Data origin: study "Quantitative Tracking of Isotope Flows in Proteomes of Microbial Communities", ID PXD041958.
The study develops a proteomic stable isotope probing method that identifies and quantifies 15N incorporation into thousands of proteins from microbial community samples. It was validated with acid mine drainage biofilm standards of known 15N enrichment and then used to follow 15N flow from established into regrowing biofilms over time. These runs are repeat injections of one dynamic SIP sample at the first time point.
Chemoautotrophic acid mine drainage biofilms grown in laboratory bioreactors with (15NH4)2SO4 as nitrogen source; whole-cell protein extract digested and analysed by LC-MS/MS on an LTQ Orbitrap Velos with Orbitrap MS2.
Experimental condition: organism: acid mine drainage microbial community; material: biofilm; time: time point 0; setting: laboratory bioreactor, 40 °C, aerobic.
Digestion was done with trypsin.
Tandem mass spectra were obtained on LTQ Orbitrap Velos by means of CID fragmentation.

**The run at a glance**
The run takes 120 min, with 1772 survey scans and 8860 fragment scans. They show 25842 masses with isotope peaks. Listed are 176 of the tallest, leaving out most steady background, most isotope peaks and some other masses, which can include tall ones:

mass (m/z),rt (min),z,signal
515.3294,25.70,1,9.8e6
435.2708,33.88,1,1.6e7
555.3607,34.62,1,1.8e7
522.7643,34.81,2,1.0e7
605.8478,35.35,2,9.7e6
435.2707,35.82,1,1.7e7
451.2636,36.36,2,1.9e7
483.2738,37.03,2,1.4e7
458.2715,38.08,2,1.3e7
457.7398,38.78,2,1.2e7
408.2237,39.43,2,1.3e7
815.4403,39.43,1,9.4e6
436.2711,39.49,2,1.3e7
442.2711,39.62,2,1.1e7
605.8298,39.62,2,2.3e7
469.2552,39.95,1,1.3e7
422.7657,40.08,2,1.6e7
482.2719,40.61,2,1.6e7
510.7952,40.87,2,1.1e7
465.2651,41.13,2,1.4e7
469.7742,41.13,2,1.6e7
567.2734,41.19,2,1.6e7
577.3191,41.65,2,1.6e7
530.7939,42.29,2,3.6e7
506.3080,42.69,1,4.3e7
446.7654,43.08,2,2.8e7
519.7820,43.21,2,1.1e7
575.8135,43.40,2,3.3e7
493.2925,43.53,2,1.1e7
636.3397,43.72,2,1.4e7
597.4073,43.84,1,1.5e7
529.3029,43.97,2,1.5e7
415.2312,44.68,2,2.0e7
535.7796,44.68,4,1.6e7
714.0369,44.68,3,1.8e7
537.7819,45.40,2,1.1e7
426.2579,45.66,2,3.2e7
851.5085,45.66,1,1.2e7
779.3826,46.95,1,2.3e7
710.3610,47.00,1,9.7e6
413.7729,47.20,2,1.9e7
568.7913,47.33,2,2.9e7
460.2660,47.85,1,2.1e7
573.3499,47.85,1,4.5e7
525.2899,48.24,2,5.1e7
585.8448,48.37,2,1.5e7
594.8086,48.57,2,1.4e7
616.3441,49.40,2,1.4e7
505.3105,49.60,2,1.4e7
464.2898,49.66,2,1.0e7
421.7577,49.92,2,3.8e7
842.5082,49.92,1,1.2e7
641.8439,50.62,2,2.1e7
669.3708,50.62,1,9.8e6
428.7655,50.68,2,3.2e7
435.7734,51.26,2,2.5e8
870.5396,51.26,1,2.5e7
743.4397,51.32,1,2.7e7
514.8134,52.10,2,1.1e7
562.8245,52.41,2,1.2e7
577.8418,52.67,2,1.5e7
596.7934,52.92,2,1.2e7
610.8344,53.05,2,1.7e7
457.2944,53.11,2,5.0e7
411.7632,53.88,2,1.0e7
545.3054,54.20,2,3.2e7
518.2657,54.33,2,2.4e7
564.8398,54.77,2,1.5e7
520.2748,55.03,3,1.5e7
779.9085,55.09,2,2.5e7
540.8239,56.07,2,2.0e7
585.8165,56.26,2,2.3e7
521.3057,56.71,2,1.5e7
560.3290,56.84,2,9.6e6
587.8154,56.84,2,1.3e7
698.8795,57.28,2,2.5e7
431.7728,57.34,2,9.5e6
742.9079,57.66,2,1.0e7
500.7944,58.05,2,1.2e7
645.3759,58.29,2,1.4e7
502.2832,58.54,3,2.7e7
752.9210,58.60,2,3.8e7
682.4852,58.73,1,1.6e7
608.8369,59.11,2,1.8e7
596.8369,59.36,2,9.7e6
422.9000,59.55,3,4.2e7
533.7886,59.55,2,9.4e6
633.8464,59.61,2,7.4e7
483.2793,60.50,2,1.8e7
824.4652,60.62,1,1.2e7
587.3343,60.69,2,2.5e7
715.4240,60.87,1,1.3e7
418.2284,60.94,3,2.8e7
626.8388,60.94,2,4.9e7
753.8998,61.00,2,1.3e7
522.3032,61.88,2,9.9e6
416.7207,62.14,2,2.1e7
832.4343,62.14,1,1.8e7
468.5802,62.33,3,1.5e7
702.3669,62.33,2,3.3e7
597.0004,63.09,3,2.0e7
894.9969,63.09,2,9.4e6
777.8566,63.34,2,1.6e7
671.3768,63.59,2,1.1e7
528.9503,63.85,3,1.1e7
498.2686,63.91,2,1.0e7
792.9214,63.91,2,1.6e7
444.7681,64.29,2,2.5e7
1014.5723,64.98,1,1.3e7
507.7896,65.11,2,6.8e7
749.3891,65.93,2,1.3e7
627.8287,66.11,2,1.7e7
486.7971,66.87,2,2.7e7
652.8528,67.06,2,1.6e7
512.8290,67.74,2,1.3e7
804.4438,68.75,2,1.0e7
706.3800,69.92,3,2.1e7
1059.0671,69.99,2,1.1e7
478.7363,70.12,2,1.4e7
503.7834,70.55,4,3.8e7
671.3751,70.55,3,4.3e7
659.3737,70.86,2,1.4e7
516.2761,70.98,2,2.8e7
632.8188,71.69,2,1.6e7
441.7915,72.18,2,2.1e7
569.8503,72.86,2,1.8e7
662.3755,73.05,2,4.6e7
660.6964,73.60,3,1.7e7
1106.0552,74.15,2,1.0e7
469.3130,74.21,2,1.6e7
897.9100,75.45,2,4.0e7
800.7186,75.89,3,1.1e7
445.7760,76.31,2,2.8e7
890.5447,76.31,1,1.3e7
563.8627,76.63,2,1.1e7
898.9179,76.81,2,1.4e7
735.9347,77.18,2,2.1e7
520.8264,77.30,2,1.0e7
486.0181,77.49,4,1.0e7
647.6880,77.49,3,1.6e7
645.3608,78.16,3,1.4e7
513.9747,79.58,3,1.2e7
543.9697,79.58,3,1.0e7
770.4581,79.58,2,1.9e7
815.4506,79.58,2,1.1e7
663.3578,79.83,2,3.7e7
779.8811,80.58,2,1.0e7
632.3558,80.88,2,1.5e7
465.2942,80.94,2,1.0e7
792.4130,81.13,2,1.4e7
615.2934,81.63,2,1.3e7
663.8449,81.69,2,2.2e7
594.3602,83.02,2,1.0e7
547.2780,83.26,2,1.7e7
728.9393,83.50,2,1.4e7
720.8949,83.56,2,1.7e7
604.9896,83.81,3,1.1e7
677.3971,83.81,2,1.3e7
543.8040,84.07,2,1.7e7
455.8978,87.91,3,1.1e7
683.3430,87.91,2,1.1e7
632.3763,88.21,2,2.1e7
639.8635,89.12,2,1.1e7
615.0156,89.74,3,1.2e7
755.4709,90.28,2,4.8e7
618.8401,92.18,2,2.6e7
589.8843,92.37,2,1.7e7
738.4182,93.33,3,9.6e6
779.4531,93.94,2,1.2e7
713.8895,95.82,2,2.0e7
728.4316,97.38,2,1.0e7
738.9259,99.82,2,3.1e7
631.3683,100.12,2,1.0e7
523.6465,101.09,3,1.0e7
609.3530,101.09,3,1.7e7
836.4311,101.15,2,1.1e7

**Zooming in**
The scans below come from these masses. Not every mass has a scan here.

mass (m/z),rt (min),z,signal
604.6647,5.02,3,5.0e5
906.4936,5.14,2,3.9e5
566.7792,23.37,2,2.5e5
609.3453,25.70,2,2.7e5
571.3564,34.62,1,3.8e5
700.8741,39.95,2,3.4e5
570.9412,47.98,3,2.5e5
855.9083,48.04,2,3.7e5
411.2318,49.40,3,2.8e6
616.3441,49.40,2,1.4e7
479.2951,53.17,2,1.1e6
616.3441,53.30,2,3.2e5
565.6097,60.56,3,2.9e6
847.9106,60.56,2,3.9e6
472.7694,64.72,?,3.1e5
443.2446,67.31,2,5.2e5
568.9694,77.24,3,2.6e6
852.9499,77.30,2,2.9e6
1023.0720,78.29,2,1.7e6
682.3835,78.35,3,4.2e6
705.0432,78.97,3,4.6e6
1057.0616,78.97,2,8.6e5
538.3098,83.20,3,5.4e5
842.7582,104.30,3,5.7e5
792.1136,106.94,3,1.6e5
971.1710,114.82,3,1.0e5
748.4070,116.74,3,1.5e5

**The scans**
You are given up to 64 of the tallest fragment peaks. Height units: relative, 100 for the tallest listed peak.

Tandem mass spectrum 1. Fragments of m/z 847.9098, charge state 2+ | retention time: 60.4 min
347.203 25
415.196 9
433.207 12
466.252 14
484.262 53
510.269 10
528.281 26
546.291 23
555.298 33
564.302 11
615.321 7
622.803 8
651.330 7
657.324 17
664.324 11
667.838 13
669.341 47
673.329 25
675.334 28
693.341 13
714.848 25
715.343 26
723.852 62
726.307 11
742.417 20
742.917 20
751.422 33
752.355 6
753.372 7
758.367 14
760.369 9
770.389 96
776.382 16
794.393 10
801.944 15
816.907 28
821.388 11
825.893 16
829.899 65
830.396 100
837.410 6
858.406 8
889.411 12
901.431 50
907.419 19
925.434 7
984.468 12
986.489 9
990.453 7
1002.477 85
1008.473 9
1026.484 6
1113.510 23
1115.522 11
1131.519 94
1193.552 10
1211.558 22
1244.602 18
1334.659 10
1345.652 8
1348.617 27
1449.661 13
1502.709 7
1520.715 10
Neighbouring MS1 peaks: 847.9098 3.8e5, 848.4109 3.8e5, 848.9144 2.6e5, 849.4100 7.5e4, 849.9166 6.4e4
Peaks accounted for: y3 (347.203), y4 (484.262), y5 (555.298), y6 (669.341), y7 (770.389), y8 (901.431), y9 (1002.477), y10 (1131.519), y11 (1244.602), y11^2 (622.803), y12 (1345.652), y12^2 (673.329), y13^2 (723.852), b5 (564.302), b6 (693.341), b7 (794.393), b8 (925.434), b9 (1026.484), b11 (1211.558), b12 (1348.617), b13 (1449.661), b14 (1520.715), y4-18 (466.252), y6-18 (651.330), y9-18 (984.468), y10-18 (1113.510), y12-18^2 (664.324), y13-18^2 (714.848), y13-17^2 (715.343), b4-18 (433.207), b5-18 (546.291), b6-18 (675.334), b7-18 (776.382), b8-18 (907.419), b9-18 (1008.473), b11-18 (1193.552)
First choice: TFTTLETMTNAHTAR, 99%

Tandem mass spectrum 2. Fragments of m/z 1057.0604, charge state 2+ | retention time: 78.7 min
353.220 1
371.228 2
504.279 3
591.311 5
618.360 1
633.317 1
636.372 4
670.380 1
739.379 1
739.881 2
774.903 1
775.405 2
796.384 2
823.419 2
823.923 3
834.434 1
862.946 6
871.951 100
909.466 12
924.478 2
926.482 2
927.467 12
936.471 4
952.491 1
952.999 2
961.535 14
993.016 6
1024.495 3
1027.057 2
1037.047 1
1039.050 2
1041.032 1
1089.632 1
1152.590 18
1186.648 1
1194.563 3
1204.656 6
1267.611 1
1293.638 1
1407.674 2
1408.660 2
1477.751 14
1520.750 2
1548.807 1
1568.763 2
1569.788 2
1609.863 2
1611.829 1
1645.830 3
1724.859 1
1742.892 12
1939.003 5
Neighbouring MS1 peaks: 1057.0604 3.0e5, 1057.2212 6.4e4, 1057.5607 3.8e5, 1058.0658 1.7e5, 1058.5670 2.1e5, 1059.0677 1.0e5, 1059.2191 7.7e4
Peaks accounted for: y4 (504.279), y5 (633.317), y6 (796.384), y7 (909.466), y8 (1024.495), y9 (1152.590), y10 (1267.611), y12 (1477.751), y12^2 (739.379), y13^2 (774.903), y14 (1645.830), y14^2 (823.419), y15 (1742.892), y15^2 (871.951), y16^2 (936.471), y17^2 (993.016), b3 (371.228), b6 (636.372), b9 (961.535), b10 (1089.632), b11 (1204.656), b17 (1939.003), y15-18^2 (862.946), y16-18^2 (927.467), b3-18 (353.220), b6-18 (618.360), b11-18 (1186.648), internal-PPAPLD (591.311), y13^2 M+1 (775.405), y14^2 M+1 (823.923)
First choice: KLEPPAPLDKDLYELTDR, 99%

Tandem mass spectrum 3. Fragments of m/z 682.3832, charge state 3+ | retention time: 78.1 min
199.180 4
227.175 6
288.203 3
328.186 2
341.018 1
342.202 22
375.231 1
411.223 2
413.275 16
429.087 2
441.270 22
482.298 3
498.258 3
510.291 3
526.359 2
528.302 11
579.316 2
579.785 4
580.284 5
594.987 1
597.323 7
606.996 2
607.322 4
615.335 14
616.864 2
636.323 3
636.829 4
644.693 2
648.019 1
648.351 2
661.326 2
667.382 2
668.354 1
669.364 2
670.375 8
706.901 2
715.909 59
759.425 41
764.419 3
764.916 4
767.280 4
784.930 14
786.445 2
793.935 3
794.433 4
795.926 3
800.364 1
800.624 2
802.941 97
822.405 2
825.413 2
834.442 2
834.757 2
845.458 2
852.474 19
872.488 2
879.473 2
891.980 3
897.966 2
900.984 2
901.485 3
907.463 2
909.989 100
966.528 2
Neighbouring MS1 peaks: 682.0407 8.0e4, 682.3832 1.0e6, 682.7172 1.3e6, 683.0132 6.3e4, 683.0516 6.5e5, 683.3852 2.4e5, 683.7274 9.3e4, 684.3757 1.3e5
Peaks accounted for: y2 (288.203), y5 (668.354), y10^2 (616.864), y11^2 (667.382), y12^2 (715.909), y13^2 (759.425), y14^2 (802.941), y15^2 (852.474), y16^2 (909.989), y16^3 (606.996), y17^2 (966.528), y17^3 (644.693), b2 (227.175), b3 (342.202), b4 (441.270), b5 (528.302), b6 (615.335), b16^2 (879.473), y12-18^2 (706.901), y14-18^2 (793.935), y14-17^2 (794.433), y16-18^2 (900.984), b5-18 (510.291), b6-18 (597.323), a2 (199.180), a4 (413.275), internal-LDV (328.186), y16-18^2 M+1 (901.485)
First choice: LLDVSSPTPQLIIHNEIR, 99%

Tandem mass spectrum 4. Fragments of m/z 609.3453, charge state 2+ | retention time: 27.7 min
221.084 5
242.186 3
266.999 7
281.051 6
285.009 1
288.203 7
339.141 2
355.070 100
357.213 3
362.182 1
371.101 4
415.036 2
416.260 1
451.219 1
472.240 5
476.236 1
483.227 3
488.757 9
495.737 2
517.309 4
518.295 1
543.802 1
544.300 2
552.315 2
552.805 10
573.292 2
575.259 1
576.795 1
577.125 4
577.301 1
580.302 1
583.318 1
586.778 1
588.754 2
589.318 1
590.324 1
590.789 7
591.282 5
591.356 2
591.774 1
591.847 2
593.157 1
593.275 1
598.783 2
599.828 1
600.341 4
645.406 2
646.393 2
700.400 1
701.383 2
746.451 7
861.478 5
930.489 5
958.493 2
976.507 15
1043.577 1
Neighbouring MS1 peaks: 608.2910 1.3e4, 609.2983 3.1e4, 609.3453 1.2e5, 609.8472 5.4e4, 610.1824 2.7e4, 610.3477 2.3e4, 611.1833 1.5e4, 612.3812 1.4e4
Peaks accounted for: y2 (288.203), y3 (416.260), y4 (517.309), y5 (645.406), y6 (746.451), y7 (861.478), y8 (976.507), y8^2 (488.757), y9^2 (552.805), b2 (242.186), b3 (357.213), b4 (472.240), b5 (573.292), b6 (701.383), b8 (930.489), b9 (1043.577), y8-18 (958.493), y9-18^2 (543.802), prec-18^2 (600.341)
First choice: IKDN(deam)TKTQIR, 99%

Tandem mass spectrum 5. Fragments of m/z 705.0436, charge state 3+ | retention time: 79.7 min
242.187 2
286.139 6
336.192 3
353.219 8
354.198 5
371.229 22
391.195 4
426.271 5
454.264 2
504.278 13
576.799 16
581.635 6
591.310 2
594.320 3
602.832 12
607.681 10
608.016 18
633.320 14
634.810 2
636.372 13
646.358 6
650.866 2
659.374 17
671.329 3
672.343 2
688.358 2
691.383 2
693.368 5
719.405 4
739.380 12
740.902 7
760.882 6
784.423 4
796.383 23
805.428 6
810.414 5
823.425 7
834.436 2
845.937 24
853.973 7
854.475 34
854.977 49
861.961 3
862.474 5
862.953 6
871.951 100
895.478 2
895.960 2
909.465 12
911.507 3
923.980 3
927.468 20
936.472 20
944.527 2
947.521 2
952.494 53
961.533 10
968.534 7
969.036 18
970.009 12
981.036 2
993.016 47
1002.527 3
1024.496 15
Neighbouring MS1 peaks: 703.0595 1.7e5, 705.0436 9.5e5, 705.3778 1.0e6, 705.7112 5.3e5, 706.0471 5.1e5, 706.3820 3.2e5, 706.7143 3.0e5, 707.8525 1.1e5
Same neutral mass as scan 2, at another charge. The peaks in common include scan 2's y6, y7, y8, y12^2, y14^2, y15^2, y16^2 and y17^2.
Peaks accounted for: y3 (391.195), y4 (504.278), y5 (633.320), y6 (796.383), y7 (909.465), y8 (1024.496), y9^2 (576.799), y12^2 (739.380), y14^2 (823.425), y15^2 (871.951), y15^3 (581.635), y16^2 (936.472), y17^2 (993.016), b2 (242.187), b3 (371.229), b6 (636.372), b9 (961.533), b11^2 (602.832), b12^2 (659.374), b13^2 (740.902), b14^2 (805.428), b15^2 (861.961), b17^2 (970.009), y15-18^2 (862.953), y16-18^2 (927.468), b3-18 (353.219), b3-17 (354.198), b11-17^2 (594.320), b12-17^2 (650.866), internal-PLDK (454.264), internal-PPAPLD (591.310)
First choice: KLEPPAPLDKDLYELTDR, 99%

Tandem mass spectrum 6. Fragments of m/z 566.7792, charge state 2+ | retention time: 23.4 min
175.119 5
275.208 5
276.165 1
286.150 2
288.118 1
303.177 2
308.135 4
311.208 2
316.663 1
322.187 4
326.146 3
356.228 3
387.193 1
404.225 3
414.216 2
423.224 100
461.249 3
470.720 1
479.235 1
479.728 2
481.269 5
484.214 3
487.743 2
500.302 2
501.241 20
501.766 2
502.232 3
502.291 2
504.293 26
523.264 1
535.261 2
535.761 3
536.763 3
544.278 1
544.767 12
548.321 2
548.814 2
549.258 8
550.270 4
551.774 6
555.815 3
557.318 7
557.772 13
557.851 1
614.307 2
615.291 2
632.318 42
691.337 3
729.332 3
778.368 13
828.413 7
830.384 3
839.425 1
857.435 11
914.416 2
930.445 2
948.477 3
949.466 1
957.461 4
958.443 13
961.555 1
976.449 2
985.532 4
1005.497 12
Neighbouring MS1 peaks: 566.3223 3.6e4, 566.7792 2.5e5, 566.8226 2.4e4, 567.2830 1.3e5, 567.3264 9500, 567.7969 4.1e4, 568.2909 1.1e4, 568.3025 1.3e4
Peaks accounted for: y1 (175.119), y2 (303.177), y3 (404.225), y4 (535.261), y5 (632.318), y5^2 (316.663), y7^2 (423.224), y8^2 (487.743), y9^2 (523.264), b3 (288.118), b5 (501.241), b7 (729.332), b8 (830.384), b9 (958.443), b9^2 (479.728), y2-17 (286.150), y3-17 (387.193), y5-18 (614.307), y5-17 (615.291), y7-17 (828.413), y7-18^2 (414.216), y8-17 (957.461), y8-17^2 (479.235), b5-17 (484.214), b9-18^2 (470.720), a9 (930.445), prec-18^2 (557.772)
First choice: SAQ(deam)GRPMTQR, 99%

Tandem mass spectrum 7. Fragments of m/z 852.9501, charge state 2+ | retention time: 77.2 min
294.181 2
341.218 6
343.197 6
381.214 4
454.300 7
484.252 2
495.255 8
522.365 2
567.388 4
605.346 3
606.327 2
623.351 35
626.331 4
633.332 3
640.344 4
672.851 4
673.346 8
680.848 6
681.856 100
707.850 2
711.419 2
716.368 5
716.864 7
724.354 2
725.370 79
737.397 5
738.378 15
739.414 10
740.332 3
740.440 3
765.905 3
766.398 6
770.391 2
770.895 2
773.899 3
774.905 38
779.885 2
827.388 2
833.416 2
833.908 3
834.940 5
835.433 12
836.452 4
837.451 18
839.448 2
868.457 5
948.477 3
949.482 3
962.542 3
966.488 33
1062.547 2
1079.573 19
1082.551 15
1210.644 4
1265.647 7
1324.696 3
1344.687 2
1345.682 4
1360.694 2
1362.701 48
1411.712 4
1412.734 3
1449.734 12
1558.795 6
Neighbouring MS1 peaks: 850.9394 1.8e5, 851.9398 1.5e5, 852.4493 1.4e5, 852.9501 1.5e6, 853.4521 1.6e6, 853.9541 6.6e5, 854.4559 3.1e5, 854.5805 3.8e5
Peaks accounted for: y2 (294.181), y3 (381.214), y4 (495.255), y5 (623.351), y6 (738.378), y7 (837.451), y8 (966.488), y9 (1079.573), y10 (1265.647), y10^2 (633.332), y11 (1362.701), y11^2 (681.856), y12 (1449.734), y12^2 (725.370), y13^2 (774.905), b4 (343.197), b6 (626.331), b7 (739.414), b8 (868.457), b10 (1082.551), b11 (1210.644), b12 (1324.696), b13 (1411.712), b14 (1558.795), y5-18 (605.346), y5-17 (606.327), y8-18 (948.477), y9-17 (1062.547), y11-18 (1344.687), y11-17 (1345.682), y11-18^2 (672.851), y11-17^2 (673.346), y12-18^2 (716.368), y12-17^2 (716.864), y13-18^2 (765.905), y13-17^2 (766.398), b14-18^2 (770.895), a7 (711.419), internal-SPWL (484.252), y8-18 M+1 (949.482)
First choice: GVVSPWLEVDKNSFK, 99%

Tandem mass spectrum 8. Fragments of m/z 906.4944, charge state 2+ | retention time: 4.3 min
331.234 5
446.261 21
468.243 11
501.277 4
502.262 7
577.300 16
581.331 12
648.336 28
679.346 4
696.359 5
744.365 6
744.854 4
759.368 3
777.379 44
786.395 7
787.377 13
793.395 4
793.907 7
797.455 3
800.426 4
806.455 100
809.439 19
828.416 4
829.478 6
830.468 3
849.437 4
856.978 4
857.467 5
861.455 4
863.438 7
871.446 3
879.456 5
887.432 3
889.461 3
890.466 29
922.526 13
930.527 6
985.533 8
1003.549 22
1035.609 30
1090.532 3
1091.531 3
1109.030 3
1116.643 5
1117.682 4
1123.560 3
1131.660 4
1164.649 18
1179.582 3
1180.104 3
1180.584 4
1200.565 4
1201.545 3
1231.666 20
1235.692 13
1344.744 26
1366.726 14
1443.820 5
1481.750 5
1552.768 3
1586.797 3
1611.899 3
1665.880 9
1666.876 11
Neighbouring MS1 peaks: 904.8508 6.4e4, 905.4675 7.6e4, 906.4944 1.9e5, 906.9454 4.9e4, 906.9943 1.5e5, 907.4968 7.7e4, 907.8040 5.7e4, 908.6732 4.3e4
Peaks accounted for: y3 (331.234), y4 (446.261), y5 (577.300), y6 (648.336), y7 (777.379), y8 (890.466), y9 (1003.549), y10 (1116.643), y11 (1231.666), y12 (1344.744), y13 (1443.820), y15 (1611.899), y15^2 (806.455), b5 (468.243), b6 (581.331), b7 (696.359), b8 (809.439), b9 (922.526), b10 (1035.609), b11 (1164.649), b12 (1235.692), b13 (1366.726), b14 (1481.750), b16 (1665.880), y7-18 (759.368), y9-18 (985.533), y15-18^2 (797.455), b16 M+1 (1666.876)
First choice: AEPAVIDIILEAMDALK, 99%

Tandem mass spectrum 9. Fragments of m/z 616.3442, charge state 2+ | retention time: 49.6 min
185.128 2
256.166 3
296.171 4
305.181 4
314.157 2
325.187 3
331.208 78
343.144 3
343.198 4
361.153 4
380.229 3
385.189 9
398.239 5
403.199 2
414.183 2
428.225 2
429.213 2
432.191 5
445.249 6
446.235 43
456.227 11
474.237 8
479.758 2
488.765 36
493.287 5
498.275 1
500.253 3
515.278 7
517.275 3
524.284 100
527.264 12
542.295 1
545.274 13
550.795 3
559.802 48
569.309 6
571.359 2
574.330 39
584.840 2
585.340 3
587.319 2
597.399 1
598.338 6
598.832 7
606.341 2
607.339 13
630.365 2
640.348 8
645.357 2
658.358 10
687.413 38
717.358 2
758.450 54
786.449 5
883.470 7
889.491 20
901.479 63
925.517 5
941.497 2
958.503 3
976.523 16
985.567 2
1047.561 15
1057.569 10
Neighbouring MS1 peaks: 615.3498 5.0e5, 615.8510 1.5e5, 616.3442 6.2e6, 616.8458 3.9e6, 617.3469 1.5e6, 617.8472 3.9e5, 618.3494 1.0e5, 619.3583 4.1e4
Peaks accounted for: y3 (331.208), y4 (446.235), y5 (574.330), y6 (687.413), y7 (758.450), y8 (889.491), y8^2 (445.249), y9 (976.523), y9^2 (488.765), y10 (1047.561), y10^2 (524.284), y11^2 (559.802), b2 (185.128), b3 (256.166), b4 (343.198), b5 (474.237), b6 (545.274), b7 (658.358), b8 (786.449), b9 (901.479), b10 (958.503), b10^2 (479.758), b11 (1057.569), y4-18 (428.225), y4-17 (429.213), y10-18^2 (515.278), y11-18^2 (550.795), b4-18 (325.187), b5-18 (456.227), b6-18 (527.264), b7-18 (640.348), b9-18 (883.470), a7 (630.365), prec-18^2 (607.339), internal-AASM (361.153), internal-SMAL (403.199)
First choice: IAASMALKDGVR, 99%

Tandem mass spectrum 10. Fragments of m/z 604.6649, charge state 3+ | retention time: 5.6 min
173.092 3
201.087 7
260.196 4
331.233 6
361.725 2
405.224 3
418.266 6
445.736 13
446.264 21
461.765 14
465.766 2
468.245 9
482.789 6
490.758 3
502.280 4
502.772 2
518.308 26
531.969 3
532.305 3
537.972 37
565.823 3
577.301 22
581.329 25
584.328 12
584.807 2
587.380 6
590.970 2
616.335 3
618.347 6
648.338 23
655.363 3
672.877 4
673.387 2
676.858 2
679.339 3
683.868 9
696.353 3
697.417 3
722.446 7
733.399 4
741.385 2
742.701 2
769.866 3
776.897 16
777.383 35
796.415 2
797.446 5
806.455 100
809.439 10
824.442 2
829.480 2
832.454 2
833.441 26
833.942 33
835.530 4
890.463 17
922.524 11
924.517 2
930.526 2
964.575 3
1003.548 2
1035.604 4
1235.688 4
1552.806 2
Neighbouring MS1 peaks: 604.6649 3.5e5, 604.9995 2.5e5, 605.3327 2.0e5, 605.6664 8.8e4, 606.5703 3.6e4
Same neutral mass as scan 8, in a different charge state. Shared peaks include that scan's y3, y4, y5, y6, y7, y8, y9 and y15^2.
Peaks accounted for: y2 (260.196), y3 (331.233), y4 (446.264), y5 (577.301), y6 (648.338), y7 (777.383), y8 (890.463), y8^2 (445.736), y9 (1003.548), y9^2 (502.280), y11^2 (616.335), y12^2 (672.877), y15^2 (806.455), y15^3 (537.972), b2 (201.087), b5 (468.245), b6 (581.329), b7 (696.353), b8 (809.439), b9 (922.524), b10 (1035.604), b12 (1235.688), b15 (1552.806), y15-18^2 (797.446), a2 (173.092)
First choice: AEPAVIDIILEAMDALK, 99%

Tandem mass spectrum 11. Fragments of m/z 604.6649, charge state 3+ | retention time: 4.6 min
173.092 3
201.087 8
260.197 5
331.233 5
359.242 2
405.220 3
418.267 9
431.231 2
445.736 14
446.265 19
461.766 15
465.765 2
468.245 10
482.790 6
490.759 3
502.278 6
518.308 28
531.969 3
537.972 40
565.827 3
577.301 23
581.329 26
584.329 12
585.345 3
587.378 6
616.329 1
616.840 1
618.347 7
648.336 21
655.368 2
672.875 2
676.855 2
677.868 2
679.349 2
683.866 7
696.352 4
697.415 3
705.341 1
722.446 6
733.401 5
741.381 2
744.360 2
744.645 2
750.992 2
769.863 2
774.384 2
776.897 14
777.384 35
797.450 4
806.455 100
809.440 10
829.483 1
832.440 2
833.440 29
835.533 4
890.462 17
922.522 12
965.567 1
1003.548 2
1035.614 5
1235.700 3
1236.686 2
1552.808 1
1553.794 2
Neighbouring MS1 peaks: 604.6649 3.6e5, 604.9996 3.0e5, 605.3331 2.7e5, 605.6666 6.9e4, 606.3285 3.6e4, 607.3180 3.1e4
Same precursor as scan 10. Shared peaks include that scan's y8, y8^2, y9, y9^2, y11^2, y12^2, y15^2 and y15^3.
Peaks accounted for: y2 (260.197), y3 (331.233), y4 (446.265), y5 (577.301), y6 (648.336), y7 (777.384), y8 (890.462), y8^2 (445.736), y9 (1003.548), y9^2 (502.278), y11^2 (616.329), y12^2 (672.875), y15^2 (806.455), y15^3 (537.972), b2 (201.087), b5 (468.245), b6 (581.329), b7 (696.352), b8 (809.440), b9 (922.522), b10 (1035.614), y15-18^2 (797.450), a2 (173.092)
First choice: AEPAVIDIILEAMDALK, 99%

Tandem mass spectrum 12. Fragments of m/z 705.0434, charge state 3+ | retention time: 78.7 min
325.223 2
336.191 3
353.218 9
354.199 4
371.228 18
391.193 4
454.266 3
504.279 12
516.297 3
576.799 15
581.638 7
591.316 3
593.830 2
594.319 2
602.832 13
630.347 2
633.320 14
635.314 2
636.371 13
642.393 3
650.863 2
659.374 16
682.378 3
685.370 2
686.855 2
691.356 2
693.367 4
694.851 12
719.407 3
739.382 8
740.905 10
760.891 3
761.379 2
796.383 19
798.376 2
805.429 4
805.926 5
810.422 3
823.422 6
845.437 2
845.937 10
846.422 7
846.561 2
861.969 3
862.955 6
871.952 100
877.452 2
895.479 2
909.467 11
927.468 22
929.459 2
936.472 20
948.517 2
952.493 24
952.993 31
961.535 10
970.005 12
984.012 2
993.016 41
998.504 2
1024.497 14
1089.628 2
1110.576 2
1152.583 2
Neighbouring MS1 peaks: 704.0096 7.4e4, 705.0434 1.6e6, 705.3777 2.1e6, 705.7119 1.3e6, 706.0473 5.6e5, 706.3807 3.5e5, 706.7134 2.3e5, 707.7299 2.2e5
The same precursor as scan 5. Recurring here: that scan's y8, y9^2, y12^2, y14^2, y15^2, y15^3, y16^2 and y17^2.
Peaks accounted for: y3 (391.193), y4 (504.279), y5 (633.320), y6 (796.383), y7 (909.467), y8 (1024.497), y9 (1152.583), y9^2 (576.799), y12^2 (739.382), y14^2 (823.422), y15^2 (871.952), y15^3 (581.638), y16^2 (936.472), y17^2 (993.016), b3 (371.228), b6 (636.371), b9 (961.535), b10 (1089.628), b11^2 (602.832), b12^2 (659.374), b13^2 (740.905), b14^2 (805.429), b15^2 (861.969), b17^2 (970.005), y16-18^2 (927.468), y17-18^2 (984.012), b3-18 (353.218), b3-17 (354.199), b11-18^2 (593.830), b11-17^2 (594.319), b12-17^2 (650.863), internal-PLDK (454.266), internal-PPAPLD (591.316), internal-PLDKDL (682.378), b14^2 M+1 (805.926)
First choice: KLEPPAPLDKDLYELTDR, 99%

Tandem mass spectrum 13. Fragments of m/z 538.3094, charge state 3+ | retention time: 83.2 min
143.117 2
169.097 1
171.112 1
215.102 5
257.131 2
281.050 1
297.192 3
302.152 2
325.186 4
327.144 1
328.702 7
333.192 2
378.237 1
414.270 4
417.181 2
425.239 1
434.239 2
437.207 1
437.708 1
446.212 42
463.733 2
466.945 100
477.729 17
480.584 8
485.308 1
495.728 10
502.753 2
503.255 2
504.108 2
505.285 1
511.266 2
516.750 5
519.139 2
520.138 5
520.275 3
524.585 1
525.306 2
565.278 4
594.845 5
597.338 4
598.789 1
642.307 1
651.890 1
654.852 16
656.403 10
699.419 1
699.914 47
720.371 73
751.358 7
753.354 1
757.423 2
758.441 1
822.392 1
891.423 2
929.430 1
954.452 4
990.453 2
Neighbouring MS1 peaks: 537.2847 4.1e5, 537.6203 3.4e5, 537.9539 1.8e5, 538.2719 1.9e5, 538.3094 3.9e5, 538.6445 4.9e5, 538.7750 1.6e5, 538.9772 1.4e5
Peaks accounted for: y10^2 (594.845), y12^2 (699.914), y12^3 (466.945), y13^2 (757.423), y13^3 (505.285), b2 (215.102), b4 (425.239)
First choice: VDPLGVVIFRENVR, 40%

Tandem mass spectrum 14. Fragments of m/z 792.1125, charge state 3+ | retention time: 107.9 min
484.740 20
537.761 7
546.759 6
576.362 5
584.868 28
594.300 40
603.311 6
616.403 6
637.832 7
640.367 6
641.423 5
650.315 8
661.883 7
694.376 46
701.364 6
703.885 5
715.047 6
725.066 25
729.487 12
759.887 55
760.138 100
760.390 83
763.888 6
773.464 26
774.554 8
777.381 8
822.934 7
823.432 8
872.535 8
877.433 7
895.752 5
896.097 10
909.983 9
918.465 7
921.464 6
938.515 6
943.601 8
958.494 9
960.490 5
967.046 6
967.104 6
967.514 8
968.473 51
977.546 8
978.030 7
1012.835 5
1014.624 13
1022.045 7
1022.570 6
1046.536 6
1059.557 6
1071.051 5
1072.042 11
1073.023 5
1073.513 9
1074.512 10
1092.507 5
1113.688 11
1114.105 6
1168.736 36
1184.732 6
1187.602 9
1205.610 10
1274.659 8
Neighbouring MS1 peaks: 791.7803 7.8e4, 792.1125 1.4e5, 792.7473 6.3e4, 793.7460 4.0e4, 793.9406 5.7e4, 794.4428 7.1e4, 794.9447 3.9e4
Peaks accounted for: nothing assigned
First choice: no reliable match

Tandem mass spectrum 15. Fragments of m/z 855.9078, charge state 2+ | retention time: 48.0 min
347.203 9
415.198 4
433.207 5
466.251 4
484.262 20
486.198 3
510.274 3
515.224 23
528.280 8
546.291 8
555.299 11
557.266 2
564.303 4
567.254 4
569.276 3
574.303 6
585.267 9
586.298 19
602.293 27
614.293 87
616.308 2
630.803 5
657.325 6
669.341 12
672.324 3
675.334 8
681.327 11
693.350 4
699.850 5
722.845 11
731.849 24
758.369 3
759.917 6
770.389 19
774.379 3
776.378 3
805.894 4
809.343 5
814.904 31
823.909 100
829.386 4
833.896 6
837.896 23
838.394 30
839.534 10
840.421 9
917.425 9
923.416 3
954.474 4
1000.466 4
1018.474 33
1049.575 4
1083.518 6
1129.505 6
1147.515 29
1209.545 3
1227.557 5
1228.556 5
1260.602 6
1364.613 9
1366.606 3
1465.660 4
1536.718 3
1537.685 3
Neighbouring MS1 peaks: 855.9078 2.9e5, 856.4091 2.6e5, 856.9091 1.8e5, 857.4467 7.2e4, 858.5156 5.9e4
Relative to scan 1, the neutral mass is about 16.00 Da heavier. The peaks in common include that scan's b5, b6, y3, y4, y5, y6 and y7. Moved by the same mass: scan 1's b11 to 1227.557, b12 to 1364.613, b13 to 1465.660, y8 to 917.425, y9 to 1018.474.
Peaks accounted for: y3 (347.203), y4 (484.262), y5 (555.299), y6 (669.341), y7 (770.389), y8 (917.425), y9 (1018.474), y10 (1147.515), y11 (1260.602), y11^2 (630.803), y12^2 (681.327), y13^2 (731.849), b5 (564.303), b6 (693.350), b11 (1227.557), b12 (1364.613), b13 (1465.660), y4-18 (466.251), y9-64 (954.474), y9-18 (1000.466), y10-64 (1083.518), y10-18 (1129.505), y12-18^2 (672.324), y13-64^2 (699.850), y13-18^2 (722.845), b4-18 (433.207), b5-18 (546.291), b6-18 (675.334), b7-18 (776.378), b8-18 (923.416), b11-18 (1209.545), prec-64^2 (823.909), b11 M+1 (1228.556)
First choice: TFTTLETM(ox)TNAHTAR, 99%

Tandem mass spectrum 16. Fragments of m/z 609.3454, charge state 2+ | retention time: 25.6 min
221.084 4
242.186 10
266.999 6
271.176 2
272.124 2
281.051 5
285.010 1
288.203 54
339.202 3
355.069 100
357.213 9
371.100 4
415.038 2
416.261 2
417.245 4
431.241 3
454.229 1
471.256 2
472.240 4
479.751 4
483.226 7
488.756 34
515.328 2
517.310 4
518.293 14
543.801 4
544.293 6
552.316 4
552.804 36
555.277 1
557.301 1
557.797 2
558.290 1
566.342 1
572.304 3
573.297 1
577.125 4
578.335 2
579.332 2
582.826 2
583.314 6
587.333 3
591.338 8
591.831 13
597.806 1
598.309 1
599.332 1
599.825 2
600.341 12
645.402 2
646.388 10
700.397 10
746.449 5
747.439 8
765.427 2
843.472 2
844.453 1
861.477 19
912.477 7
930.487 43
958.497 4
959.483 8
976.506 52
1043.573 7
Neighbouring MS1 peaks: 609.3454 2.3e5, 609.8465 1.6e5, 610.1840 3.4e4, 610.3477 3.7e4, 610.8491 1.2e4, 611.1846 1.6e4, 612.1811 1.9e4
Same precursor as scan 4, but 2 min earlier. A modification may sit on another residue here, which would move the fragments between the two sites. Shared peaks include scan 4's b3, b8, b9, y2, y7, y8, y8^2 and y9^2.
Peaks accounted for: y2 (288.203), y3 (417.245), y4 (518.293), y5 (646.388), y6 (747.439), y7 (861.477), y7^2 (431.241), y8 (976.506), y8^2 (488.756), y9^2 (552.804), b2 (242.186), b3 (357.213), b4 (471.256), b5 (572.304), b6 (700.397), b8 (930.487), b9 (1043.573), y2-17 (271.176), y7-18 (843.472), y7-17 (844.453), y8-18 (958.497), y8-17 (959.483), y8-18^2 (479.751), y9-18^2 (543.801), y9-17^2 (544.293), b3-18 (339.202), b4-17 (454.229), b5-17 (555.277), b8-18 (912.477), prec-18^2 (600.341)
First choice: IKDNTKTQ(deam)IR, 99%

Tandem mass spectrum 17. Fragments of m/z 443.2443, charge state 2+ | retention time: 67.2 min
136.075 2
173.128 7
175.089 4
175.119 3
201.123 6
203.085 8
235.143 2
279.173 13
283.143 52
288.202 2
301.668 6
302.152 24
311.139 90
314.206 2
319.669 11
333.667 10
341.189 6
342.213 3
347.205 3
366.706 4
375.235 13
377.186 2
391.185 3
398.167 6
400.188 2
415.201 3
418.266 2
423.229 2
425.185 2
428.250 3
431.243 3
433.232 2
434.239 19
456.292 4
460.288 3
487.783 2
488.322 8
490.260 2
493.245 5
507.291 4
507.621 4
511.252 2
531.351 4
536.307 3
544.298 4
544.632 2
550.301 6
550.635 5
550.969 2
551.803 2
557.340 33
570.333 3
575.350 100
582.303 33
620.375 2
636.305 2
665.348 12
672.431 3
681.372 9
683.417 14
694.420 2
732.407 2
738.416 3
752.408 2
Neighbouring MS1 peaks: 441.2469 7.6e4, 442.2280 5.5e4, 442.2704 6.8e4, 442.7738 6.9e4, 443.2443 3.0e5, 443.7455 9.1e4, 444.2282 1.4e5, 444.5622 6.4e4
Peaks accounted for: y1 (175.119), y2 (288.202), y3 (375.235), y4 (488.322), y5 (575.350), y6 (738.416), b2 (311.139), b3 (398.167), b4 (511.252), y5-18 (557.340), y5-18^2 (279.173), b4-18 (493.245), a2 (283.143), prec-18^2 (434.239), internal-SI-28 (173.128), internal-SI (201.123), internal-ISL (314.206), imm Y (136.075)
First choice: FYSISLR, 90%

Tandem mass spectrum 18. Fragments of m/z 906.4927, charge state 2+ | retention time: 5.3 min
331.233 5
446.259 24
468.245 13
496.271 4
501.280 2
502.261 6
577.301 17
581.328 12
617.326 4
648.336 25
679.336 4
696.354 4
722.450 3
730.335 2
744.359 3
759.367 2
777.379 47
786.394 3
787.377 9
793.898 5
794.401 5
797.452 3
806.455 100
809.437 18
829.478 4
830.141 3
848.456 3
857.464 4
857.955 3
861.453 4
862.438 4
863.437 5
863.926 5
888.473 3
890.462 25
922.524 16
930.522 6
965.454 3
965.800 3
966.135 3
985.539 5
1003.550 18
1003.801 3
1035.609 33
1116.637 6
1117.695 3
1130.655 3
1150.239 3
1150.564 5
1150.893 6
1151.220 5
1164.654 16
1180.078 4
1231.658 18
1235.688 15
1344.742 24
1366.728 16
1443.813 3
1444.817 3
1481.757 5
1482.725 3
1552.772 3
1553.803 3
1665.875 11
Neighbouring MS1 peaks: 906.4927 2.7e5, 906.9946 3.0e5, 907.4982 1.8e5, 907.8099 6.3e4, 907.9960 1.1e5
Same neutral mass as scan 10, in a different charge state and at about the same time. Recurring here: that scan's y3, y4, y5, y6, y7, y8, y9 and y15^2.
Peaks accounted for: y3 (331.233), y4 (446.259), y5 (577.301), y6 (648.336), y7 (777.379), y8 (890.462), y9 (1003.550), y10 (1116.637), y11 (1231.658), y12 (1344.742), y13 (1443.813), y15^2 (806.455), b5 (468.245), b6 (581.328), b7 (696.354), b8 (809.437), b9 (922.524), b10 (1035.609), b11 (1164.654), b12 (1235.688), b13 (1366.728), b14 (1481.757), b16 (1665.875), y7-18 (759.367), y9-18 (985.539), y15-18^2 (797.452), y13 M+1 (1444.817)
First choice: AEPAVIDIILEAMDALK, 99%

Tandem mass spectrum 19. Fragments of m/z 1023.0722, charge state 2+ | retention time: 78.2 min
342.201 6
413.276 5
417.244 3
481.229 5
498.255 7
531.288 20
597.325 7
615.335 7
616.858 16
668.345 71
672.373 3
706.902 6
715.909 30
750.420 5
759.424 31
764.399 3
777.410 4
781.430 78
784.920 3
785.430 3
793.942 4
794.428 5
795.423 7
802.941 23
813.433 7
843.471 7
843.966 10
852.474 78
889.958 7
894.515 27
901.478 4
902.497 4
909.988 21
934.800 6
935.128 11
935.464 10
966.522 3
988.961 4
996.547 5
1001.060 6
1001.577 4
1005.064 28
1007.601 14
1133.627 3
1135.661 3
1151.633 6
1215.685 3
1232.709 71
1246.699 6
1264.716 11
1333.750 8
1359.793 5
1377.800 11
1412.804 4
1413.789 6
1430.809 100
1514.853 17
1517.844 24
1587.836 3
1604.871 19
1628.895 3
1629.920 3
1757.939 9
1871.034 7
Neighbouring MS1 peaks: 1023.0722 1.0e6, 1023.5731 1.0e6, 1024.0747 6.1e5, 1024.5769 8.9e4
The same neutral mass as scan 3, in a different charge state and at about the same time. Recurring here: that scan's y5, y10^2, y12^2, y13^2, y14^2, y15^2, y16^2 and y17^2.
Peaks accounted for: y3 (417.244), y4 (531.288), y5 (668.345), y6 (781.430), y7 (894.515), y8 (1007.601), y9 (1135.661), y10 (1232.709), y10^2 (616.858), y11 (1333.750), y12 (1430.809), y12^2 (715.909), y13 (1517.844), y13^2 (759.424), y14 (1604.871), y14^2 (802.941), y15^2 (852.474), y16^2 (909.988), y17^2 (966.522), b3 (342.201), b6 (615.335), b8 (813.433), b11 (1151.633), b12 (1264.716), b13 (1377.800), b14 (1514.853), b15 (1628.895), b16 (1757.939), b17 (1871.034), y6-17 (764.399), y10-17 (1215.685), y12-18 (1412.804), y12-17 (1413.789), y12-18^2 (706.902), y13-18^2 (750.420), y14-17 (1587.836), y14-18^2 (793.942), y14-17^2 (794.428), y15-18^2 (843.471), y15-17^2 (843.966), y16-17^2 (901.478), b6-18 (597.325), b8-18 (795.423), b11-18 (1133.627), b12-18 (1246.699), b13-18 (1359.793)
First choice: LLDVSSPTPQLIIHNEIR, 99%

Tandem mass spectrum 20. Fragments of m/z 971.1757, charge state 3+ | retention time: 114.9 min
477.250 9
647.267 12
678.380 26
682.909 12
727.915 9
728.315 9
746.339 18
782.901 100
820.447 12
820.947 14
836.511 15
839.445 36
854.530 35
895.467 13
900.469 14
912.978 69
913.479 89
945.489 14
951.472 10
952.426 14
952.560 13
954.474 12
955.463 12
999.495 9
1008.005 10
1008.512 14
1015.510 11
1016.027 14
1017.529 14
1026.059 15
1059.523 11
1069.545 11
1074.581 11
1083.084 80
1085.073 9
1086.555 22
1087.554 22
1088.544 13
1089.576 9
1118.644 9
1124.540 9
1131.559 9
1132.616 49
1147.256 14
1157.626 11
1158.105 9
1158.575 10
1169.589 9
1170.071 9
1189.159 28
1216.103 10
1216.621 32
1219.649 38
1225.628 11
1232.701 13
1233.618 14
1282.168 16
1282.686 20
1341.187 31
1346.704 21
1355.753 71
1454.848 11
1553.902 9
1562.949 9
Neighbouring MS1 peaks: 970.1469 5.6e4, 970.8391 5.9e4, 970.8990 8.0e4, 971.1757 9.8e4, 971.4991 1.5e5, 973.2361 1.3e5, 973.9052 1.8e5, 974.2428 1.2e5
Peaks accounted for: y15^2 (782.901), y16^2 (839.445), y17^2 (912.978), y19^2 (1026.059), y20^2 (1083.084), y21^2 (1132.616), y22^2 (1189.159), b6 (647.267), b7 (746.339), b10 (1086.555), b11 (1233.618), b12 (1346.704), b9-18 (955.463), y17^2 M+1 (913.479), b10 M+1 (1087.554)
First choice: MSEGELVNLIFLPGFSTAEKITDVSGR with an M+1 precursor, 90%

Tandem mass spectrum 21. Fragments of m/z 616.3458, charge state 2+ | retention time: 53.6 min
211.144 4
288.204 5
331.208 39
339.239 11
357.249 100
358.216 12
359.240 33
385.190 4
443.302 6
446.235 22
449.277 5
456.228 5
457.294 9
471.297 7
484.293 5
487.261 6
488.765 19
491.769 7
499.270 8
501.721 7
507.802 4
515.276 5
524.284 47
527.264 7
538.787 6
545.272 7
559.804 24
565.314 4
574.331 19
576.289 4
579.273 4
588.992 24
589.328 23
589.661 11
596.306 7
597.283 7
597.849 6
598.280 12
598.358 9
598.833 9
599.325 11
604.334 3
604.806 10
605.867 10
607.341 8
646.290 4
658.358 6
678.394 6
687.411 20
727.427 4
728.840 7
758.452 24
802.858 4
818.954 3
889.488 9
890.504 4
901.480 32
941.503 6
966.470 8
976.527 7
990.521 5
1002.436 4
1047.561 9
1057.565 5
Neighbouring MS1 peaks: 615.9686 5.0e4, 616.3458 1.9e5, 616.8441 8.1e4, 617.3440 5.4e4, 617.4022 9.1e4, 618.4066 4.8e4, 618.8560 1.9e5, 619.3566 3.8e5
Same precursor as scan 9, but 4 min later. The peaks in common include scan 9's y6, y7, y8, y9, y9^2, y10, y10^2 and y11^2.
Peaks accounted for: y3 (331.208), y4 (446.235), y5 (574.331), y6 (687.411), y7 (758.452), y8 (889.488), y9 (976.527), y9^2 (488.765), y10 (1047.561), y10^2 (524.284), y11^2 (559.804), b6 (545.272), b7 (658.358), b9 (901.480), b11 (1057.565), y10-18^2 (515.276), b5-18 (456.228), b6-18 (527.264), prec-18^2 (607.341)
First choice: IAASMALKDGVR, 99%

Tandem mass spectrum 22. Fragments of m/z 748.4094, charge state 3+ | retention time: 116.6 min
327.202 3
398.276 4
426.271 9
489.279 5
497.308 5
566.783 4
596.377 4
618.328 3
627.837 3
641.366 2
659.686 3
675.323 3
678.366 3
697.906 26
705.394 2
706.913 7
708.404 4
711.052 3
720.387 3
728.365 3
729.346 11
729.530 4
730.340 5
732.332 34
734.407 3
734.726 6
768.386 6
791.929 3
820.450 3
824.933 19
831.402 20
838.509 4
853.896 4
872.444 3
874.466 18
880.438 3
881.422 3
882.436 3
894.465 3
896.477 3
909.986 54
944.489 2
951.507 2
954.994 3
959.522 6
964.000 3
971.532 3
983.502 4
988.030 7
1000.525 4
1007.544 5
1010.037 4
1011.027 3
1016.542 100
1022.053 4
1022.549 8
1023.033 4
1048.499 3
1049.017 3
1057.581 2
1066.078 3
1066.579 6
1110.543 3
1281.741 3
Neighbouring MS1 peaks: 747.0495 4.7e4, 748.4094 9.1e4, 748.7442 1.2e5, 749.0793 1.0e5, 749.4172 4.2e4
Peaks accounted for: y6 (732.332), y7 (831.402), y8 (944.489), b8 (838.509), y19-17^2 (1000.525), b13-18 (1281.741)
First choice: LLEAAQLVVFAGSLVPEEAMR, 60%

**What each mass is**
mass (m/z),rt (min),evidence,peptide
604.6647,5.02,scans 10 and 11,AEPAVIDIILEAMDALK
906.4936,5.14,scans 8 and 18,AEPAVIDIILEAMDALK
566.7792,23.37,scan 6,SAQ(deam)GRPMTQR
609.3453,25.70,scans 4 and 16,IKDN(deam)TKTQIR
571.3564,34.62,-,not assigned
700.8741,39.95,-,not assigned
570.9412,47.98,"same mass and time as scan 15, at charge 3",TFTTLETM(ox)TNAHTAR
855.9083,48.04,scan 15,TFTTLETM(ox)TNAHTAR
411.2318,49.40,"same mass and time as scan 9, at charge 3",IAASMALKDGVR
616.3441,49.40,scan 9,IAASMALKDGVR
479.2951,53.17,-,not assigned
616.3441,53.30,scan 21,IAASMALKDGVR
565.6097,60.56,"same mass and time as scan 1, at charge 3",TFTTLETMTNAHTAR
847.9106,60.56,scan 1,TFTTLETMTNAHTAR
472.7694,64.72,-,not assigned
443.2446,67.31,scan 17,FYSISLR
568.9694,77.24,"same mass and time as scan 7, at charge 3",GVVSPWLEVDKNSFK
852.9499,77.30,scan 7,GVVSPWLEVDKNSFK
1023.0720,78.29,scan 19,LLDVSSPTPQLIIHNEIR
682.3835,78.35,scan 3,LLDVSSPTPQLIIHNEIR
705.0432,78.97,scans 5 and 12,KLEPPAPLDKDLYELTDR
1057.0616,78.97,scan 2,KLEPPAPLDKDLYELTDR
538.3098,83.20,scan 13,VDPLGVVIFRENVR (only a guess)
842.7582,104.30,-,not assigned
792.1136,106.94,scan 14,not assigned
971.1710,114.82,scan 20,MSEGELVNLIFLPGFSTAEKITDVSGR with an M+1 precursor
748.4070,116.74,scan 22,LLEAAQLVVFAGSLVPEEAMR (uncertain)